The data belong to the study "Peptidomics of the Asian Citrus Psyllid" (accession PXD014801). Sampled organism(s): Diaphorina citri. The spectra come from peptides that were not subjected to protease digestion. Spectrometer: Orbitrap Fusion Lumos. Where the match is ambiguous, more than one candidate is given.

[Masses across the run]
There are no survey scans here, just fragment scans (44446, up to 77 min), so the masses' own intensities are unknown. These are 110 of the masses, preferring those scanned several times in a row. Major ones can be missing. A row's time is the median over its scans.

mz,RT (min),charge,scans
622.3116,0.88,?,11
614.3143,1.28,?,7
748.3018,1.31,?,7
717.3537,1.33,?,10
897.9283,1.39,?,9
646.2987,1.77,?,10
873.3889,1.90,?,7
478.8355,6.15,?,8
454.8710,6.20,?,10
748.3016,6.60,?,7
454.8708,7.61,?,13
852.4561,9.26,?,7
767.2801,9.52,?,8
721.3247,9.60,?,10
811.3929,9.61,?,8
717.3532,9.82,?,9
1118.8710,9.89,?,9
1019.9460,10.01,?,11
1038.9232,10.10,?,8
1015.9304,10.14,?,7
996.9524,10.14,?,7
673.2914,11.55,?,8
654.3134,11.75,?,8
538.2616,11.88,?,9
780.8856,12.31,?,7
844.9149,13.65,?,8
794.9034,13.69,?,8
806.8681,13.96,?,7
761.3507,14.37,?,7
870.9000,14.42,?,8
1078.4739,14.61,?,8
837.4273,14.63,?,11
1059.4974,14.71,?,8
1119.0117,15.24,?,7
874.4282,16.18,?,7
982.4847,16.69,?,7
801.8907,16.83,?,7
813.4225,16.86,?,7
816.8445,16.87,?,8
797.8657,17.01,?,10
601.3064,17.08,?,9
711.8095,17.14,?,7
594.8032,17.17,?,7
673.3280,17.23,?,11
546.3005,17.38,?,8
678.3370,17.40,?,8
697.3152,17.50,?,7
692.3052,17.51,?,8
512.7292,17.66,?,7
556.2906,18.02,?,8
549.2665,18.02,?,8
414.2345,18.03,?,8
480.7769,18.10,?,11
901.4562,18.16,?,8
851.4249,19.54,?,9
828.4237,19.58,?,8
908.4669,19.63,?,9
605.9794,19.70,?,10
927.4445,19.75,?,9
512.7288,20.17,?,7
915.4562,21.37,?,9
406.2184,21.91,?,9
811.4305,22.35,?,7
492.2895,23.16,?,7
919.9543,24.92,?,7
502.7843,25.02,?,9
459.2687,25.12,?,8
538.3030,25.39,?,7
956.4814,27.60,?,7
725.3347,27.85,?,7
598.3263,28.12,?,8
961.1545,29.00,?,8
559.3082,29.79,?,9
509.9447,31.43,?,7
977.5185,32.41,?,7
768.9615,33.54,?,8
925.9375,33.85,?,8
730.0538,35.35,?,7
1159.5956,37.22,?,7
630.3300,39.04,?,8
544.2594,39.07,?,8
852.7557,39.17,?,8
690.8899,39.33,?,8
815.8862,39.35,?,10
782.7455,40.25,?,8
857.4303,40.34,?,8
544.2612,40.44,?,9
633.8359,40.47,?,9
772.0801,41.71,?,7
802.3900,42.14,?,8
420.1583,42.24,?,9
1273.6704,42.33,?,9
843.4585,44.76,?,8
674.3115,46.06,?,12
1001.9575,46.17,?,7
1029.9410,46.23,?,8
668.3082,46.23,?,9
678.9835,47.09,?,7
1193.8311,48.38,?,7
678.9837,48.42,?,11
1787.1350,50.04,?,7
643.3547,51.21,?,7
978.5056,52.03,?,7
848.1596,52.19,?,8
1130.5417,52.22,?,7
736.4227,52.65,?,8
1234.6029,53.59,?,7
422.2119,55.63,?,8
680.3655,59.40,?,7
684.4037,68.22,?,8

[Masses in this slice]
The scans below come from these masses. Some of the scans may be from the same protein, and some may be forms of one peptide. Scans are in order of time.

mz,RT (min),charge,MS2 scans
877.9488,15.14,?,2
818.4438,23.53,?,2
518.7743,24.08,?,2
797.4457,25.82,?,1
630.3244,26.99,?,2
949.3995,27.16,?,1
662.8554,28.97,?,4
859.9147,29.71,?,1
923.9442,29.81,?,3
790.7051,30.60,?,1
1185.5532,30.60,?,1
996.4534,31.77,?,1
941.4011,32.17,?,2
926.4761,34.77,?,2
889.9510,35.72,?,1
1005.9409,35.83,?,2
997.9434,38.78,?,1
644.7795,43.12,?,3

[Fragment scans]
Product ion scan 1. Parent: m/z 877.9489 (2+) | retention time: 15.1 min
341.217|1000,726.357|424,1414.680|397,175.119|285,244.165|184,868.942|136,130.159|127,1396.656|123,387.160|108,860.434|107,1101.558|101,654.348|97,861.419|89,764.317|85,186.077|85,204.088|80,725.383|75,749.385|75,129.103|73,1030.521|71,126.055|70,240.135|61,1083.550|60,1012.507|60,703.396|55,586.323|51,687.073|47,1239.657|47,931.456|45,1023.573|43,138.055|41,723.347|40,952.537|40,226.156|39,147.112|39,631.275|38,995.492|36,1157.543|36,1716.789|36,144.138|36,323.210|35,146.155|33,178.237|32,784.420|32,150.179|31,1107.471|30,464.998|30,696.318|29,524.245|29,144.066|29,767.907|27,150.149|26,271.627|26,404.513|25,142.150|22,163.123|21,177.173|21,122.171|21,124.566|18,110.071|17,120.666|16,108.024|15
Interpretation: EKGSNDTAKVAPTDPPK
Probability: 0.99
From: Ribosome-binding protein 1-like (LOC113465340, A0A3Q0IXA3)
Interpreted peaks: 129.103: y1-H2O, 147.112: y1, 226.156: y2-H2O, 240.135: b2-H2O, 244.165: y2, 323.210: y3-H2O, 341.217: y3, 631.275: b6, 654.348: y6, 725.383: y7, 749.385: y15++, 868.942: prec-H2O++, 931.456: b9, 952.537: y9, 1012.507: b10-H2O, 1023.573: y10, 1030.521: b10, 1083.550: b11-H2O, 1101.558: b11, 1239.657: y12, 1396.656: b14-H2O, 1414.680: b14

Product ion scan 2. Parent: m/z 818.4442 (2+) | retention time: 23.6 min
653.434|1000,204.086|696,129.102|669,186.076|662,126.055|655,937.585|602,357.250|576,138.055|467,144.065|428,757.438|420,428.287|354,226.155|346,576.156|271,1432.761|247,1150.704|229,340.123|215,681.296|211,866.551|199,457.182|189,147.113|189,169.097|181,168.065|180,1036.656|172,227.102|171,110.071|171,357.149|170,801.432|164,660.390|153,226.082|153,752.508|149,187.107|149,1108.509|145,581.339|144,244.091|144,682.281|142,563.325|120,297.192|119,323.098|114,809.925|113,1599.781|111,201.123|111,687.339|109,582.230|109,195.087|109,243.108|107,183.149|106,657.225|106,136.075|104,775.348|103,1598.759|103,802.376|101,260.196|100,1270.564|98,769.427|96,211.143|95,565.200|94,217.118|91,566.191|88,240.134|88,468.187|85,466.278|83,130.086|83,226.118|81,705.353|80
Interpretation: ENNQNVANVPKAPIK
Probability: 0.99
From: Ribosome-binding protein 1-like (LOC113465340, A0A3Q0IXA3)
Interpreted peaks: 129.102: y1-H2O, 130.086: y1-NH3, 147.113: y1, 226.082: b2-H2O, 244.091: b2, 260.196: y2, 297.192: internal PKA, 340.123: b3-H2O, 357.149: internal NNQ, 357.250: y3, 428.287: y4, 468.187: b4-H2O, 582.230: b5-H2O, 653.434: y6, 681.296: b6-H2O, 682.281: b6-NH3, 752.508: y7, 809.925: prec-NH3++, 866.551: y8, 937.585: y9, 1036.656: y10, 1150.704: y11

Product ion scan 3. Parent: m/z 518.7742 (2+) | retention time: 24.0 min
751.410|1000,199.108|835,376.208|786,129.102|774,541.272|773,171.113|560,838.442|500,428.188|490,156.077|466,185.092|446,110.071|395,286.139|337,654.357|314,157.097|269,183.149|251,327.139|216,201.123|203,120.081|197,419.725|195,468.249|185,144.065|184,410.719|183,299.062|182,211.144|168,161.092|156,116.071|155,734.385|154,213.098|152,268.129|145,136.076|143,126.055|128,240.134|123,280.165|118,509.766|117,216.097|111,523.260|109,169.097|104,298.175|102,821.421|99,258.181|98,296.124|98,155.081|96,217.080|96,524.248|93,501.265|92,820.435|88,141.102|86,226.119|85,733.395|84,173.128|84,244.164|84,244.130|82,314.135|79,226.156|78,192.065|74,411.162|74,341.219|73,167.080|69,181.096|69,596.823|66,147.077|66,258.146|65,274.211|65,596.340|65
Interpretation: TPSPILTNGH
Probability: 0.99
From: Proteoglycan 4 (LOC103512155, A0A3Q0IZ37)
Interpreted peaks: 110.071: immonium H, 156.077: y1, 157.097: internal PS-CO, 167.080: internal PS-H2O, 171.113: a2, 181.096: b2-H2O, 183.149: internal PI-CO, 185.092: internal PS, 199.108: b2, 211.144: internal PI, 213.098: y2, 216.097: internal TN, 258.146: a3, 268.129: b3-H2O, 280.165: internal SPI-H2O, 286.139: b3, 298.175: internal SPI, 327.139: y3, 376.208: y7++, 410.719: y8-H2O++, 411.162: y4-NH3, 419.725: y8++, 428.188: y4, 468.249: y9++, 509.766: prec-H2O++, 523.260: y5-H2O, 524.248: y5-NH3, 541.272: y5, 596.340: internal PILTNG, 654.357: y6, 733.395: y7-H2O, 734.385: y7-NH3, 751.410: y7, 820.435: y8-H2O, 821.421: y8-NH3, 838.442: y8

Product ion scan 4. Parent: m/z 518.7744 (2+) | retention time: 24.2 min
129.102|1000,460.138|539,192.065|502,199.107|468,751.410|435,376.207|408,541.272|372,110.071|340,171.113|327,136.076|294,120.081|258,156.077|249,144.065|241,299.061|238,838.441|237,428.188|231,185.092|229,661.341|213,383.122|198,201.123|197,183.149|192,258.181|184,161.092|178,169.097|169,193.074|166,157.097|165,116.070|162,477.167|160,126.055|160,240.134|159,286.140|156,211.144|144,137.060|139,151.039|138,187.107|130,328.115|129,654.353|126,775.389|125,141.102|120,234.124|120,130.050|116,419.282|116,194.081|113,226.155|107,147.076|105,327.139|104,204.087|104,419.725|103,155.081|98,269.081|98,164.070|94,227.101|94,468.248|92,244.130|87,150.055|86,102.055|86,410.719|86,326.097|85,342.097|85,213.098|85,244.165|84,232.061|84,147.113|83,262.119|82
The same precursor as scan 3 and at about the same time. The peaks in common include that scan's y4, y5, y6, y7, y7++, y8, y8++ and y9++.
Interpretation: TPSPILTNGH
Probability: 0.99
From: Proteoglycan 4 (LOC103512155, A0A3Q0IZ37)
Interpreted peaks: 110.071: immonium H, 156.077: y1, 171.113: a2, 199.107: b2, 213.098: y2, 286.140: b3, 327.139: y3, 376.207: y7++, 410.719: y8-H2O++, 419.725: y8++, 428.188: y4, 468.248: y9++, 541.272: y5, 654.353: y6, 751.410: y7, 838.441: y8

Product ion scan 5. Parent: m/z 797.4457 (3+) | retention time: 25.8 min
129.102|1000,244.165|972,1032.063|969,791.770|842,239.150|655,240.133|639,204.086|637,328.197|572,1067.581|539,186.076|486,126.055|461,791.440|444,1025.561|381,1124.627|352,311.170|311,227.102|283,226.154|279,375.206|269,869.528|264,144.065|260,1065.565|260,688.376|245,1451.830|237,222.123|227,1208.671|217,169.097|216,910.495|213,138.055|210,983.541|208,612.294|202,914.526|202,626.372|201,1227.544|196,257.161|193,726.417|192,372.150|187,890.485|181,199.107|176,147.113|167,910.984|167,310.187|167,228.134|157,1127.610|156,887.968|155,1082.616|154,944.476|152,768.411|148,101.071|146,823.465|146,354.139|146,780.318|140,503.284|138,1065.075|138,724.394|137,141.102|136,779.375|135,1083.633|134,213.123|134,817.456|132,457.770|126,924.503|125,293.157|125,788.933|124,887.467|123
Interpretation: QKAPSVEQAPVKEEPKVAVMPK
Probability: 0.90
From: Ribosome-binding protein 1-like (LOC113465340, A0A3Q0IXA3)
Interpreted peaks: 101.071: a1, 129.102: y1-H2O, 141.102: internal AP-CO, 147.113: y1, 169.097: internal AP, 199.107: internal EP-CO, 226.154: y2-H2O, 227.102: internal EP, 239.150: b2-H2O, 240.133: b2-NH3, 244.165: y2, 257.161: b2, 310.187: b3-H2O, 311.170: b3-NH3, 328.197: b3, 375.206: y3, 612.294: internal PSVEQA, 626.372: internal PKVAVM, 688.376: y19+++, 726.417: y13++, 791.440: prec-H2O+++, 791.770: prec-NH3+++, 817.456: y15-NH3++, 869.528: y8, 890.485: y16++, 983.541: y18++, 1032.063: y19++, 1065.075: b20-H2O++, 1065.565: b20-NH3++, 1067.581: y20++, 1127.610: y10, 1451.830: y13

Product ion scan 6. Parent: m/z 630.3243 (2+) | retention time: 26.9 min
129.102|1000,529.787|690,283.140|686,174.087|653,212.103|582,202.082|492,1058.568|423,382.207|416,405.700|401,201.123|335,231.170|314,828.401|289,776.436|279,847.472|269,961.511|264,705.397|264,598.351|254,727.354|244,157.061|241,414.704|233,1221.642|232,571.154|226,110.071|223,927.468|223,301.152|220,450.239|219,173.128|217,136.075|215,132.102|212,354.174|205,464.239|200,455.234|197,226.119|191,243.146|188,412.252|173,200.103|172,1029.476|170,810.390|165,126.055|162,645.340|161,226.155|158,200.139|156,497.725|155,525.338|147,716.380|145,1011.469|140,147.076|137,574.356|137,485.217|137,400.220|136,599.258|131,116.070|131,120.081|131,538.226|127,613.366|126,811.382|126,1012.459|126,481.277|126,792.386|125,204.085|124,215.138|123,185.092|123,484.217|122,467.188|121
Interpretation: NSPNAAMNKTVL
Probability: 0.99
From: glutamine synthetase (LOC103513816, A0A1S4EH34)
Interpreted peaks: 132.102: y1, 174.087: a2, 202.082: b2, 231.170: y2, 283.140: internal PNA, 467.188: b5-NH3, 484.217: b5, 485.217: internal PNAAM, 529.787: y10++, 538.226: b6-NH3, 574.356: y5, 599.258: internal PNAAMN, 705.397: y6, 776.436: y7, 847.472: y8, 961.511: y9, 1011.469: b10-H2O, 1012.459: b10-NH3, 1029.476: b10, 1058.568: y10

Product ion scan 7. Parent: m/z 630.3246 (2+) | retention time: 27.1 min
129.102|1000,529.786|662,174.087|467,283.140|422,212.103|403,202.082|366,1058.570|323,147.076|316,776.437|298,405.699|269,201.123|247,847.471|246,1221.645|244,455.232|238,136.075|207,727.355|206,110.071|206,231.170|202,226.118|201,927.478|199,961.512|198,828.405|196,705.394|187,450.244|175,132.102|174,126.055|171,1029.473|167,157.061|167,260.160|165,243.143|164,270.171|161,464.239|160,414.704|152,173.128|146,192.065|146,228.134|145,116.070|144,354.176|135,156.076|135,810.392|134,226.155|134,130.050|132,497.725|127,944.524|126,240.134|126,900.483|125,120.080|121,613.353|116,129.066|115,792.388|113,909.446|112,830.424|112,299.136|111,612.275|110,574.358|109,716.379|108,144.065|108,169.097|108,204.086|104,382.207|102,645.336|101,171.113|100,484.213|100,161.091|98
Same precursor as scan 6 and at about the same time. Shared peaks include scan 6's y2, y5, y6, y7, y8, y9, y10 and y10++.
Interpretation: NSPNAAMNKTVL
Probability: 0.99
From: glutamine synthetase (LOC103513816, A0A1S4EH34)
Interpreted peaks: 132.102: y1, 174.087: a2, 202.082: b2, 231.170: y2, 283.140: internal PNA, 299.136: b3, 354.176: internal PNAA, 484.213: b5, 529.786: y10++, 574.358: y5, 705.394: y6, 776.437: y7, 847.471: y8, 961.512: y9, 1029.473: b10, 1058.570: y10

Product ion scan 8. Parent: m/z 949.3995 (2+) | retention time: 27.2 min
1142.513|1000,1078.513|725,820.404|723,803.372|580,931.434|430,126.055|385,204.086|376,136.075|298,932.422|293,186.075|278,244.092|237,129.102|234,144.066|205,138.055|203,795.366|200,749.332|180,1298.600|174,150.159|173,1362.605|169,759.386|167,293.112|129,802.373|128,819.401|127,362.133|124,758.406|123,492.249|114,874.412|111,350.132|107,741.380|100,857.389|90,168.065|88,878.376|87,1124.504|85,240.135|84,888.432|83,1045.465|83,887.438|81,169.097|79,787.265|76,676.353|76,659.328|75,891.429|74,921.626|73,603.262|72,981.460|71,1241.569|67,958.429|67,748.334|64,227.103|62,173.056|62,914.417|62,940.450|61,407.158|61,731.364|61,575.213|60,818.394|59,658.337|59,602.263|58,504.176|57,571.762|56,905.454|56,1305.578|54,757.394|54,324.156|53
Interpretation: DGAYEGYPSYGSSERLM(ox)
Probability: 0.99
From: Uncharacterized protein LOC103523241 (LOC103523241, A0A1S3DSU7)
Interpreted peaks: 136.075: immonium Y, 173.056: b2, 244.092: b3, 350.132: internal YEG, 407.158: b4, 571.762: y10++, 575.213: b6-H2O, 731.364: y7-CH4SO, 795.366: y7, 958.429: y8, 981.460: y9-CH4SO, 1045.465: y9, 1078.513: y10-CH4SO, 1124.504: y10-H2O, 1142.513: y10, 1298.600: y12-CH4SO, 1305.578: y11, 1362.605: y12

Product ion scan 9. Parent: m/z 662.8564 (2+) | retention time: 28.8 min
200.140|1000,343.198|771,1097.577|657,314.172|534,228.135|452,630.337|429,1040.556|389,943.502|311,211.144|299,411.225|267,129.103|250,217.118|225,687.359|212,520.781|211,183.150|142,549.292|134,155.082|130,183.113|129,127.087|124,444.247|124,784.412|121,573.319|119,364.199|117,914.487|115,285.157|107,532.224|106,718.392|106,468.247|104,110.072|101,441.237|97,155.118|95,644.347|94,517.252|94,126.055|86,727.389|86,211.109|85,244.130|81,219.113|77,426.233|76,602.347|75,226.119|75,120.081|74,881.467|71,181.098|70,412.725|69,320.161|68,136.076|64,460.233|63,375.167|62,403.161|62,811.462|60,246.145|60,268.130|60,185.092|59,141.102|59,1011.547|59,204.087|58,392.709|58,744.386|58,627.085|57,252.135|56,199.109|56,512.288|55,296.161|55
Interpretation: NIGPPQHIGPPPT
Probability: 0.99
From: LOW QUALITY PROTEIN: spectrin beta chain, non-erythrocytic 1-like (LOC103510935, A0A3Q0IWI8)
Interpreted peaks: 110.072: immonium H, 127.087: internal GP-CO, 155.082: internal GP, 199.109: y2-H2O, 200.140: a2, 211.109: b2-NH3, 217.118: y2, 226.119: internal PQ, 228.135: b2, 252.135: internal GPP, 268.130: b3-NH3, 285.157: b3, 296.161: y3-H2O, 314.172: y3, 364.199: b4-H2O, 411.225: y4, 460.233: internal PPQH, 468.247: y5, 520.781: y10++, 549.292: y11++, 573.319: internal PPQHI, 630.337: internal PPQHIG, 718.392: y7, 744.386: b7, 914.487: b9, 943.502: y9, 1011.547: b10, 1040.556: y10, 1097.577: y11

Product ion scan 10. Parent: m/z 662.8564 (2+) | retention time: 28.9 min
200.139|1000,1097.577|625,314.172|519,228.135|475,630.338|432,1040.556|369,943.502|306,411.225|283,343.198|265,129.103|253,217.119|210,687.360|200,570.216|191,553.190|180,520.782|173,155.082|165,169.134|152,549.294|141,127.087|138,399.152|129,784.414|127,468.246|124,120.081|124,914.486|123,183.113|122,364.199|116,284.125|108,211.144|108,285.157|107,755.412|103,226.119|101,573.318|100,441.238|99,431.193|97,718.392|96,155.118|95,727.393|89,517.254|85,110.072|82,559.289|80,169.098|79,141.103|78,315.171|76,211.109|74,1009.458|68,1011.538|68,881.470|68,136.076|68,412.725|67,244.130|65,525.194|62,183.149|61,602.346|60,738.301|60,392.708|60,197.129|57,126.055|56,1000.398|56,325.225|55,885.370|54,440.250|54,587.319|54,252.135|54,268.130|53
Same precursor as scan 9 and at about the same time. Recurring here: scan 9's y4, y5, y7, y9, y10, y10++, y11 and y11++.
Interpretation: NIGPPQHIGPPPT
Probability: 0.99
From: LOW QUALITY PROTEIN: spectrin beta chain, non-erythrocytic 1-like (LOC103510935, A0A3Q0IWI8)
Interpreted peaks: 110.072: immonium H, 127.087: internal GP-CO, 155.082: internal GP, 200.139: a2, 211.109: b2-NH3, 217.119: y2, 226.119: internal PQ, 228.135: b2, 252.135: internal GPP, 268.130: b3-NH3, 285.157: b3, 314.172: y3, 364.199: b4-H2O, 411.225: y4, 468.246: y5, 520.782: y10++, 549.294: y11++, 573.318: internal PPQHI, 630.338: internal PPQHIG, 718.392: y7, 914.486: b9, 943.502: y9, 1011.538: b10, 1040.556: y10, 1097.577: y11

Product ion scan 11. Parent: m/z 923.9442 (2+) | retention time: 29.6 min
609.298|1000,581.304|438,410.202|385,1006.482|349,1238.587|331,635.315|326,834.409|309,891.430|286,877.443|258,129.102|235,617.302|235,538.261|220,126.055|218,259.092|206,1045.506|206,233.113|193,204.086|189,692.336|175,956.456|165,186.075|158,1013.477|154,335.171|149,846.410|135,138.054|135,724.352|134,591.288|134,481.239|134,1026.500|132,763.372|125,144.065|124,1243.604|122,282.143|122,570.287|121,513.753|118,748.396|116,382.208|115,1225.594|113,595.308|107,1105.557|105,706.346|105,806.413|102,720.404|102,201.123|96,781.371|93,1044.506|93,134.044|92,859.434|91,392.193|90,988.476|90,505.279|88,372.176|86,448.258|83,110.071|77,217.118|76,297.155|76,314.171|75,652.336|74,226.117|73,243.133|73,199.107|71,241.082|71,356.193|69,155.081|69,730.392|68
Interpretation: AGAPPSGAPGAGPGPTIEEVD
Probability: 0.99
From: Heat shock 70 kDa protein cognate 4 (LOC103523236, A0A3Q0JJZ7)
Interpreted peaks: 134.044: y1, 226.117: internal GAP, 233.113: y2, 282.143: internal PPS, 297.155: b4, 372.176: internal IEE, 410.202: internal PPSGA, 481.239: b6, 538.261: b7, 581.304: a8, 591.288: b8-H2O, 595.308: internal PGPTIE, 609.298: b8, 706.346: b9, 763.372: b10, 806.413: a11, 834.409: b11, 891.430: b12, 956.456: y9, 988.476: b13, 1013.477: y10, 1045.506: b14, 1225.594: b16-H2O, 1238.587: y13, 1243.604: b16

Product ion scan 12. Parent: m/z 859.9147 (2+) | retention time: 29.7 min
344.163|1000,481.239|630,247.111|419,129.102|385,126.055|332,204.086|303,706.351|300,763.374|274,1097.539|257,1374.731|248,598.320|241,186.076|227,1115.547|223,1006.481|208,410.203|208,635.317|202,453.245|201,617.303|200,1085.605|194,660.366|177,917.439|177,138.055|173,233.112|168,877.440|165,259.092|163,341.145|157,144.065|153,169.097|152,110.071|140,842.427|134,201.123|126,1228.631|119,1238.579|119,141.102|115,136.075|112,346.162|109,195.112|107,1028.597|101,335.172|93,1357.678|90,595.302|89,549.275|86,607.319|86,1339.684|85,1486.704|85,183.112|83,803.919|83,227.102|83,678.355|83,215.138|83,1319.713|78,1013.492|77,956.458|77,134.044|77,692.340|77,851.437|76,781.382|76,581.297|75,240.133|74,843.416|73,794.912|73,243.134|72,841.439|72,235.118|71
Against scan 11, the neutral mass is about 128.06 Da lighter. Recurring here: scan 11's y1, y2, y9, y10 and y13. Shifted by that mass: that scan's b4 to 169.097 (b2 here), b7 to 410.203 (b5 here), b8 to 481.239 (b6 here), b10 to 635.317 (b8 here), b11 to 706.351 (b9 here).
Interpretation: APPSGAPGAGPGPTIEEVD
Probability: 0.99
From: Heat shock 70 kDa protein cognate 4 (LOC103523236, A0A3Q0JJZ7)
Interpreted peaks: 134.044: y1, 141.102: a2, 169.097: b2, 233.112: y2, 335.172: b4-H2O, 410.203: b5, 453.245: a6, 481.239: b6, 607.319: a8, 617.303: b8-H2O, 635.317: b8, 678.355: a9, 706.351: b9, 763.374: b10, 842.427: b11-H2O, 917.439: b12, 956.458: y9, 1013.492: y10, 1097.539: b14-H2O, 1115.547: b14, 1228.631: b15, 1238.579: y13, 1339.684: b16-H2O, 1357.678: b16, 1486.704: b17

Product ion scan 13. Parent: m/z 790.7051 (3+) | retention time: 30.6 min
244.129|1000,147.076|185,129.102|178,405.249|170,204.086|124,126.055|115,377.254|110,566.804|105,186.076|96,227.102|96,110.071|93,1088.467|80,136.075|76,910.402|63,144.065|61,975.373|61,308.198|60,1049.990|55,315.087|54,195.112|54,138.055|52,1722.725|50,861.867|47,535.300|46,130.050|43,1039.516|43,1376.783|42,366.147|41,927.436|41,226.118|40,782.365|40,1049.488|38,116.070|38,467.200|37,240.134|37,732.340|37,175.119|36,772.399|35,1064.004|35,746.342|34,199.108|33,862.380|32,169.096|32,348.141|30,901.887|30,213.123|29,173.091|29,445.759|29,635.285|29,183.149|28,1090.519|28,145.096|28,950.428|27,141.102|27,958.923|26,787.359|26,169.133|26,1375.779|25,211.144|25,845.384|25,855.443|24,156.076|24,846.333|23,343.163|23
Interpretation: NNHTSYEELPSPHSEPPPLPQ
Probability: 0.99
From: LOW QUALITY PROTEIN: spectrin beta chain, non-erythrocytic 1-like (LOC103510935, A0A3Q0IWI8)
Interpreted peaks: 110.071: immonium H, 130.050: y1-NH3, 136.075: immonium Y, 147.076: y1, 183.149: internal LP-CO, 195.112: internal PP, 211.144: internal LP, 226.118: y2-H2O, 227.102: y2-NH3, 244.129: y2, 308.198: internal PPL, 348.141: b3-H2O, 366.147: b3, 405.249: internal PPPL, 467.200: b4, 846.333: b7, 861.867: b15++, 901.887: b16-NH3++, 910.402: b16++, 950.428: b17-NH3++, 958.923: b17++, 975.373: b8, 1064.004: b19++, 1088.467: b9, 1722.725: b15

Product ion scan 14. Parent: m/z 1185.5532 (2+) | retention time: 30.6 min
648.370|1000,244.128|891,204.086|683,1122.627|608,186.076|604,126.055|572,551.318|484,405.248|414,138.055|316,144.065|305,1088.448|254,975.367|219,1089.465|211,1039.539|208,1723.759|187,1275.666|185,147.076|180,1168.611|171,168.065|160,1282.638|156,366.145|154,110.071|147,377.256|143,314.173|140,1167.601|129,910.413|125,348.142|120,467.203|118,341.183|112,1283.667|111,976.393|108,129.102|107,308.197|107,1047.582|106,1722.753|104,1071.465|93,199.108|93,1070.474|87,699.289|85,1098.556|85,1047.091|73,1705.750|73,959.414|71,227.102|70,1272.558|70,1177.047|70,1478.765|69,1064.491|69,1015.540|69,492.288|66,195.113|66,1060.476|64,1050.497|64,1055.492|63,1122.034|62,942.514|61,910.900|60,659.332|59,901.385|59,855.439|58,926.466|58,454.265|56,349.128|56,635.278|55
Same neutral mass as scan 13, at another charge and at about the same time. The peaks in common include that scan's b4, y1 and y2.
Interpretation: NNHTSYEELPSPHSEPPPLPQ
Probability: 0.90
From: LOW QUALITY PROTEIN: spectrin beta chain, non-erythrocytic 1-like (LOC103510935, A0A3Q0IWI8)
Interpreted peaks: 110.071: immonium H, 147.076: y1, 227.102: y2-NH3, 244.128: y2, 308.197: internal PPL, 348.142: b3-H2O, 349.128: b3-NH3, 405.248: internal PPPL, 454.265: y4, 467.203: b4, 551.318: y5, 635.278: internal PSPHSE, 648.370: y6, 699.289: b6-H2O, 901.385: b16-H2O++, 1098.556: y10, 1177.047: prec-NH3++, 1272.558: b11, 1282.638: y12

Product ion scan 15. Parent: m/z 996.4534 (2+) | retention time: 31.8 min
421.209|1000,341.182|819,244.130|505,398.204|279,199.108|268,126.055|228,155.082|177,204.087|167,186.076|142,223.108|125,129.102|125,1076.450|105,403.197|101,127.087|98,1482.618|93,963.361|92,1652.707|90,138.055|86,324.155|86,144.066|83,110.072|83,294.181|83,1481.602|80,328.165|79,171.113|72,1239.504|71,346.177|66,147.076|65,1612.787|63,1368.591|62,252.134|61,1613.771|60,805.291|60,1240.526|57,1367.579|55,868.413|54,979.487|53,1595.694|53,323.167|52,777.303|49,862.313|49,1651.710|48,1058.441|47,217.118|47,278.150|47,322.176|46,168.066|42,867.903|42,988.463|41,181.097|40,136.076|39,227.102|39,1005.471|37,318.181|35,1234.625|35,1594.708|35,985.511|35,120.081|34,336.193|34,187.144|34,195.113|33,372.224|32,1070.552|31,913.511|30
Interpretation: DMNSYGHGTIYQNIGPPQ
Probability: 0.99
From: LOW QUALITY PROTEIN: spectrin beta chain, non-erythrocytic 1-like (LOC103510935, A0A3Q0IWI8)
Interpreted peaks: 110.072: immonium H, 136.076: immonium Y, 147.076: y1, 227.102: y2-NH3, 244.130: y2, 252.134: internal GPP, 324.155: y3-NH3, 341.182: y3, 398.204: y4, 777.303: a7, 805.291: b7, 862.313: b8, 963.361: b9, 1058.441: b10-H2O, 1076.450: b10, 1239.504: b11, 1367.579: b12, 1368.591: b12 isotope, 1481.602: b13, 1482.618: b13 isotope, 1594.708: b14, 1613.771: y15-H2O, 1651.710: b15, 1652.707: b15 isotope

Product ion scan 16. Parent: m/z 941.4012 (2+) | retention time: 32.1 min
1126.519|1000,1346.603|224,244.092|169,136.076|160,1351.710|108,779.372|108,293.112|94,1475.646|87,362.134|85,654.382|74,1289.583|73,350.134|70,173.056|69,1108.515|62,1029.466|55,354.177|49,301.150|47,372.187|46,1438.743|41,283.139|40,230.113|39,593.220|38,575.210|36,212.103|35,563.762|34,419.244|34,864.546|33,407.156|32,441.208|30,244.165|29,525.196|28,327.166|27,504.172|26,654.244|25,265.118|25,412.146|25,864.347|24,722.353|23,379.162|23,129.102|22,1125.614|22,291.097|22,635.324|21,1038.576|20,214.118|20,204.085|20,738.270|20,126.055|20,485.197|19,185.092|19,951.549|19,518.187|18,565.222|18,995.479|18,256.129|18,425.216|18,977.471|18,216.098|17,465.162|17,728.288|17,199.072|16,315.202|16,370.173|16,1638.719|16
Relative to scan 8, the neutral mass is about 16.00 Da lighter. Recurring here: scan 8's b2, b3 and b4. Moved by the same mass, divided by the ion's charge: scan 8's y7 to 779.372, y9 to 1029.466, y10 to 1126.519, y10++ to 563.762, y11 to 1289.583.
Interpretation: DGAYEGYPSYGSSERLM
Probability: 0.99
From: Uncharacterized protein LOC103523241 (LOC103523241, A0A1S3DSU7)
Interpreted peaks: 136.076: immonium Y, 173.056: b2, 185.092: internal PS, 216.098: a3, 244.092: b3, 265.118: internal YE-CO, 293.112: internal YE, 350.134: internal YEG, 379.162: a4, 407.156: b4, 419.244: y3, 518.187: b5-H2O, 563.762: y10++, 565.222: a6, 575.210: b6-H2O, 593.220: b6, 635.324: y5, 722.353: y6, 738.270: b7-H2O, 779.372: y7, 1029.466: y9, 1108.515: y10-H2O, 1126.519: y10, 1289.583: y11, 1346.603: y12, 1475.646: y13, 1638.719: y14

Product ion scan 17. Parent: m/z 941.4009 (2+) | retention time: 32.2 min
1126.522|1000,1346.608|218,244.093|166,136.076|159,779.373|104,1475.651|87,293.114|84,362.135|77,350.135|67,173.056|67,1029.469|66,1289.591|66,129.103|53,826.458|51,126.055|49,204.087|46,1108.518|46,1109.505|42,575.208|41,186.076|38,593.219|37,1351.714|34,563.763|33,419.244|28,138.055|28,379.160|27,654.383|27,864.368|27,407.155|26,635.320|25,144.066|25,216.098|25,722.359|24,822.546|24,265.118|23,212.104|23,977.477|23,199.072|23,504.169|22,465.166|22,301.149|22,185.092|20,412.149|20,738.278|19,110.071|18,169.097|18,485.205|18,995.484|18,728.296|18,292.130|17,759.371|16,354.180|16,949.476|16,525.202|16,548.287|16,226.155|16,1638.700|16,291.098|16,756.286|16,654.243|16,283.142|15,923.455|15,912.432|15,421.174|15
The same precursor as scan 16 and at about the same time. Recurring here: scan 16's y7, y9, y10, y10++, y11, y12, y13 and y14.
Interpretation: DGAYEGYPSYGSSERLM
Probability: 0.99
From: Uncharacterized protein LOC103523241 (LOC103523241, A0A1S3DSU7)
Interpreted peaks: 136.076: immonium Y, 173.056: b2, 185.092: internal PS, 216.098: a3, 244.093: b3, 265.118: internal YE-CO, 292.130: internal GAY, 293.114: internal YE, 350.135: internal YEG, 379.160: a4, 407.155: b4, 419.244: y3, 421.174: internal GAYE, 548.287: y4, 563.763: y10++, 575.208: b6-H2O, 593.219: b6, 635.320: y5, 722.359: y6, 738.278: b7-H2O, 756.286: b7, 779.373: y7, 1029.469: y9, 1108.518: y10-H2O, 1109.505: y10-NH3, 1126.522: y10, 1289.591: y11, 1346.608: y12, 1475.651: y13, 1638.700: y14

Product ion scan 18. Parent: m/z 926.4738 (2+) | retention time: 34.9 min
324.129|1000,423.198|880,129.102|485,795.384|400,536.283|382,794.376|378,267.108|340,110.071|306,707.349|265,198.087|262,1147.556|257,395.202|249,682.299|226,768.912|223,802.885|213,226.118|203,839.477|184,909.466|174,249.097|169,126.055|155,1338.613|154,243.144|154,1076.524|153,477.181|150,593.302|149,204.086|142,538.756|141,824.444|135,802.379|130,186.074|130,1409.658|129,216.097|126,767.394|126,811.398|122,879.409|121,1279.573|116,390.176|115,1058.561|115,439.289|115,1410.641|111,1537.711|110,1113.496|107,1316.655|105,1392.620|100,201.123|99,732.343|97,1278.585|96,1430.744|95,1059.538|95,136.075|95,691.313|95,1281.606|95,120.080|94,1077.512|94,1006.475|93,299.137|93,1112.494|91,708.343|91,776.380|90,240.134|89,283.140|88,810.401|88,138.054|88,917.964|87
Compared with scan 7, this peptide measures about 592.30 Da heavier. The peaks in common include that scan's y10. Shifted by that mass: scan 7's b2 to 794.376 (b8 here), b5 to 1076.524 (b11 here).
Interpretation: (ac)-SHGVLGNSPNAAMNKTVL
Probability: 0.99
From: glutamine synthetase (LOC103513816, A0A1S4EH34)
Interpreted peaks: 110.071: immonium H, 201.123: internal TV, 243.144: internal NK, 249.097: b2-H2O, 267.108: b2, 283.140: internal PNA, 299.137: internal NSP, 324.129: b3, 395.202: a4, 423.198: b4, 536.283: b5, 538.756: b11++, 593.302: b6, 707.349: b7, 776.380: b8-H2O, 794.376: b8, 802.379: b16-H2O++, 802.885: b16-NH3++, 811.398: b16++, 917.964: prec-NH3++, 1058.561: y10, 1076.524: b11, 1147.556: b12, 1278.585: b13, 1316.655: y13, 1392.620: b14

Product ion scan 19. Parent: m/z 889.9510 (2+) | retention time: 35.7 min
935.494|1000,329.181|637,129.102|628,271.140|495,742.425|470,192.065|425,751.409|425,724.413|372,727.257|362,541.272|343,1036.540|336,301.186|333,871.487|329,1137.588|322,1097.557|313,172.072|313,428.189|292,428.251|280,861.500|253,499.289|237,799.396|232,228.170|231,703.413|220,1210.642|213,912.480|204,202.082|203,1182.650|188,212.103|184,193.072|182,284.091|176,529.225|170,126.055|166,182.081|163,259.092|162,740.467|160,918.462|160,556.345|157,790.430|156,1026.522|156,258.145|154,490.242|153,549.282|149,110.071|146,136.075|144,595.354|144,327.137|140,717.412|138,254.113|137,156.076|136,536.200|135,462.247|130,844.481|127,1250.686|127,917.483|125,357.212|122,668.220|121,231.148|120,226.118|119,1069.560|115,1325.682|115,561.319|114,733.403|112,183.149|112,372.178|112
Against scan 4, the neutral mass is about 742.35 Da heavier. Shared peaks include scan 4's y1, y3, y4, y5 and y7.
Interpretation: NGVEELTTPSPILTNGH
Probability: 0.99
From: Proteoglycan 4 (LOC103512155, A0A3Q0IZ37)
Interpreted peaks: 110.071: immonium H, 156.076: y1, 172.072: b2, 254.113: b3-NH3, 271.140: b3, 327.137: y3, 329.181: internal LTN, 372.178: internal EEL, 428.189: y4, 529.225: b5, 541.272: y5, 733.403: y7-H2O, 751.409: y7, 917.483: y9-H2O, 918.462: y9-NH3, 935.494: y9, 1036.540: y10, 1137.588: y11

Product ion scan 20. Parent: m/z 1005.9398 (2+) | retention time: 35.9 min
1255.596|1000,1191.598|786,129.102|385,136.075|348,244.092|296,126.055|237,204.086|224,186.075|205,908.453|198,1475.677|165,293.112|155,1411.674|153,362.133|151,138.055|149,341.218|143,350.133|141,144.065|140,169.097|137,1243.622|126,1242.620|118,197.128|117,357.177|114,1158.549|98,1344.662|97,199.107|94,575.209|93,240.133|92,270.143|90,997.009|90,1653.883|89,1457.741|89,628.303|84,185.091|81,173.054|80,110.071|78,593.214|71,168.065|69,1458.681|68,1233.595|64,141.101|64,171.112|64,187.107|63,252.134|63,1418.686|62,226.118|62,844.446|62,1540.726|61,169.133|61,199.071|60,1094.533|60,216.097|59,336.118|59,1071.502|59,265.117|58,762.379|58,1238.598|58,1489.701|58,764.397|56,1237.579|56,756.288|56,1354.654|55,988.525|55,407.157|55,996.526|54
Relative to scan 8, the neutral mass is about 113.08 Da heavier. Shared peaks include that scan's b2, b3 and b4. Moved by the same mass, divided by the ion's charge: that scan's y7 to 908.453 (y8 here), y8 to 1071.502 (y9 here), y9 to 1158.549 (y10 here), y10 to 1255.596 (y11 here), y10++ to 628.303 (y11++ here).
Interpretation: DGAYEGYPSYGSSERLM(ox)I
Probability: 0.99
From: Uncharacterized protein LOC103523241 (LOC103523241, A0A1S3DSU7)
Interpreted peaks: 136.075: immonium Y, 173.054: b2, 216.097: a3, 244.092: b3, 350.133: internal YEG, 407.157: b4, 575.209: b6-H2O, 593.214: b6, 628.303: y11++, 756.288: b7, 764.397: y6, 844.446: y8-CH4SO, 908.453: y8, 1071.502: y9, 1158.549: y10, 1191.598: y11-CH4SO, 1237.579: y11-H2O, 1255.596: y11, 1418.686: y12, 1458.681: y13-NH3, 1475.677: y13, 1540.726: y14-CH4SO

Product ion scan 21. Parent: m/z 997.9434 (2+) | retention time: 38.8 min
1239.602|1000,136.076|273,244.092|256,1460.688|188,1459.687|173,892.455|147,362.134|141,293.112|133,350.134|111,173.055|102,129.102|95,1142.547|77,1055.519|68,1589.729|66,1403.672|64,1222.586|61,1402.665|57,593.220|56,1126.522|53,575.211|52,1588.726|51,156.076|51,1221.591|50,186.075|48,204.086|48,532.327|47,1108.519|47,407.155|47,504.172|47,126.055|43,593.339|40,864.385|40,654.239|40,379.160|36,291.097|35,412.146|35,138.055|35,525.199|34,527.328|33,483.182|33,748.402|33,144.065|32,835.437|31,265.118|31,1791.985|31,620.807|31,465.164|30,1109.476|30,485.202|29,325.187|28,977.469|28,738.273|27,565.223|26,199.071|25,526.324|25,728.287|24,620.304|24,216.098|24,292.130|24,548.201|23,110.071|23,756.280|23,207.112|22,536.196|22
Against scan 20, this peptide measures about 15.99 Da lighter. Recurring here: that scan's b2, b3, b4, b6 and b7. Shifted by that mass: scan 20's y6 to 748.402, y8 to 892.455, y9 to 1055.519, y10 to 1142.547, y11 to 1239.602.
Interpretation: DGAYEGYPSYGSSERLMI
Probability: 0.99
From: Uncharacterized protein LOC103523241 (LOC103523241, A0A1S3DSU7)
Interpreted peaks: 136.076: immonium Y, 173.055: b2, 216.098: a3, 244.092: b3, 265.118: internal YE-CO, 292.130: internal GAY, 293.112: internal YE, 350.134: internal YEG, 379.160: a4, 407.155: b4, 532.327: y4, 536.196: b5, 565.223: a6, 575.211: b6-H2O, 593.220: b6, 620.304: y11++, 620.807: y11++ isotope, 728.287: a7, 738.273: b7-H2O, 748.402: y6, 756.280: b7, 835.437: y7, 892.455: y8, 1055.519: y9, 1142.547: y10, 1221.591: y11-H2O, 1222.586: y11-NH3, 1239.602: y11, 1402.665: y12, 1403.672: y12 isotope, 1459.687: y13, 1460.688: y13 isotope, 1588.726: y14, 1589.729: y14 isotope

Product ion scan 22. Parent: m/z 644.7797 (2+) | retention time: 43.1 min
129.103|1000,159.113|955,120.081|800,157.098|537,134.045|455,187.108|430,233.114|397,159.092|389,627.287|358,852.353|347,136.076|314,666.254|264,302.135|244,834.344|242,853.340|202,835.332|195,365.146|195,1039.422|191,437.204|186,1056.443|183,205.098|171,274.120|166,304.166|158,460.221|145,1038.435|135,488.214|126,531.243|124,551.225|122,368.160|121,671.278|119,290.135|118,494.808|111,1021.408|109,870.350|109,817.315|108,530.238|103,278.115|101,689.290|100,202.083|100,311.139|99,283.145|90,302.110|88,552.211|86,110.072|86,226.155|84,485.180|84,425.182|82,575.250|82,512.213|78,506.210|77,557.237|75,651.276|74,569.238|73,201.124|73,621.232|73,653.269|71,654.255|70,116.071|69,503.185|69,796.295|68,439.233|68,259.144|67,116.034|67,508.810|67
Interpretation: SVDWSNYFGVD
Probability: 0.99
From: Uncharacterized protein LOC103523241 (LOC103523241, A0A1S3DSU7)
Interpreted peaks: 116.034: y1-H2O, 120.081: immonium F, 129.103: internal GV-CO, 134.045: y1, 136.076: immonium Y, 157.098: internal GV, 159.092: immonium W, 159.113: a2, 187.108: b2, 202.083: internal SN, 205.098: internal FG, 233.114: y2, 274.120: internal WS, 278.115: internal NY, 283.145: internal YF-CO, 290.135: y3, 302.135: b3, 304.166: internal FGV, 311.139: internal YF, 365.146: internal SNY, 368.160: internal YFG, 425.182: internal NYF, 437.204: y4, 460.221: a4, 488.214: b4, 512.213: internal SNYF, 551.225: internal WSNY, 557.237: b5-H2O, 575.250: b5, 671.278: b6-H2O, 689.290: b6, 834.344: b7-H2O, 835.332: b7-NH3, 852.353: b7, 1038.435: b9-H2O, 1039.422: b9-NH3, 1056.443: b9

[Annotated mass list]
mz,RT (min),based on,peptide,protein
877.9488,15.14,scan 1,EKGSNDTAKVAPTDPPK,Ribosome-binding protein 1-like (A0A3Q0IXA3)
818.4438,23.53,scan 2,ENNQNVANVPKAPIK,Ribosome-binding protein 1-like (A0A3Q0IXA3)
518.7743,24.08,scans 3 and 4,TPSPILTNGH,Proteoglycan 4 (A0A3Q0IZ37)
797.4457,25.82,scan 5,QKAPSVEQAPVKEEPKVAVMPK,Ribosome-binding protein 1-like (A0A3Q0IXA3)
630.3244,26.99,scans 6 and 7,NSPNAAMNKTVL,glutamine synthetase (A0A1S4EH34)
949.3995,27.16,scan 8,DGAYEGYPSYGSSERLM(ox),Uncharacterized protein LOC103523241 (A0A1S3DSU7)
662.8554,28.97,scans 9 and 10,NIGPPQHIGPPPT,"LOW QUALITY PROTEIN: spectrin beta chain, non-erythrocytic 1-like (A0A3Q0IWI8)"
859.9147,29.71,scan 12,APPSGAPGAGPGPTIEEVD,Heat shock 70 kDa protein cognate 4 (A0A3Q0JJZ7)
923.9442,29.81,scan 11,AGAPPSGAPGAGPGPTIEEVD,Heat shock 70 kDa protein cognate 4 (A0A3Q0JJZ7)
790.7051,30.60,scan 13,NNHTSYEELPSPHSEPPPLPQ,"LOW QUALITY PROTEIN: spectrin beta chain, non-erythrocytic 1-like (A0A3Q0IWI8)"
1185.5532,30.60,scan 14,NNHTSYEELPSPHSEPPPLPQ,"LOW QUALITY PROTEIN: spectrin beta chain, non-erythrocytic 1-like (A0A3Q0IWI8)"
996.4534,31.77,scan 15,DMNSYGHGTIYQNIGPPQ,"LOW QUALITY PROTEIN: spectrin beta chain, non-erythrocytic 1-like (A0A3Q0IWI8)"
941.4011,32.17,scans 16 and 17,DGAYEGYPSYGSSERLM,Uncharacterized protein LOC103523241 (A0A1S3DSU7)
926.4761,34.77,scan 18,(ac)-SHGVLGNSPNAAMNKTVL,glutamine synthetase (A0A1S4EH34)
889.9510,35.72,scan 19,NGVEELTTPSPILTNGH,Proteoglycan 4 (A0A3Q0IZ37)
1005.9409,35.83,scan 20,DGAYEGYPSYGSSERLM(ox)I,Uncharacterized protein LOC103523241 (A0A1S3DSU7)
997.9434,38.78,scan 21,DGAYEGYPSYGSSERLMI,Uncharacterized protein LOC103523241 (A0A1S3DSU7)
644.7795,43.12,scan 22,SVDWSNYFGVD,Uncharacterized protein LOC103523241 (A0A1S3DSU7)

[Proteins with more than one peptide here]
- Scans 1, 2 and 5: 3 peptides of Ribosome-binding protein 1-like (LOC113465340, A0A3Q0IXA3). These scans cover residues 184-215 and 251-272 of its 427 residues.
- Scans 3, 4 and 19: 2 peptides of Proteoglycan 4 (LOC103512155, A0A3Q0IZ37). These scans cover residues 892-908 of its 908 residues.
- Scans 6, 7 and 18: 2 peptides of glutamine synthetase (LOC103513816, A0A1S4EH34). These scans cover residues 2-19 of its 180 residues.
- Scans 8, 16, 17, 20, 21 and 22: 3 peptides of Uncharacterized protein LOC103523241 (LOC103523241, A0A1S3DSU7). These scans cover residues 152-169 and 253-263 of its 336 residues.
- Scans 9, 10, 13, 14 and 15: 3 peptides of LOW QUALITY PROTEIN: spectrin beta chain, non-erythrocytic 1-like (LOC103510935, A0A3Q0IWI8). These scans cover residues 3761-3781 and 3803-3827 of its 3894 residues.
- Scans 11 and 12: 2 peptides of Heat shock 70 kDa protein cognate 4 (LOC103523236, A0A3Q0JJZ7). These scans cover residues 446-466 of its 466 residues.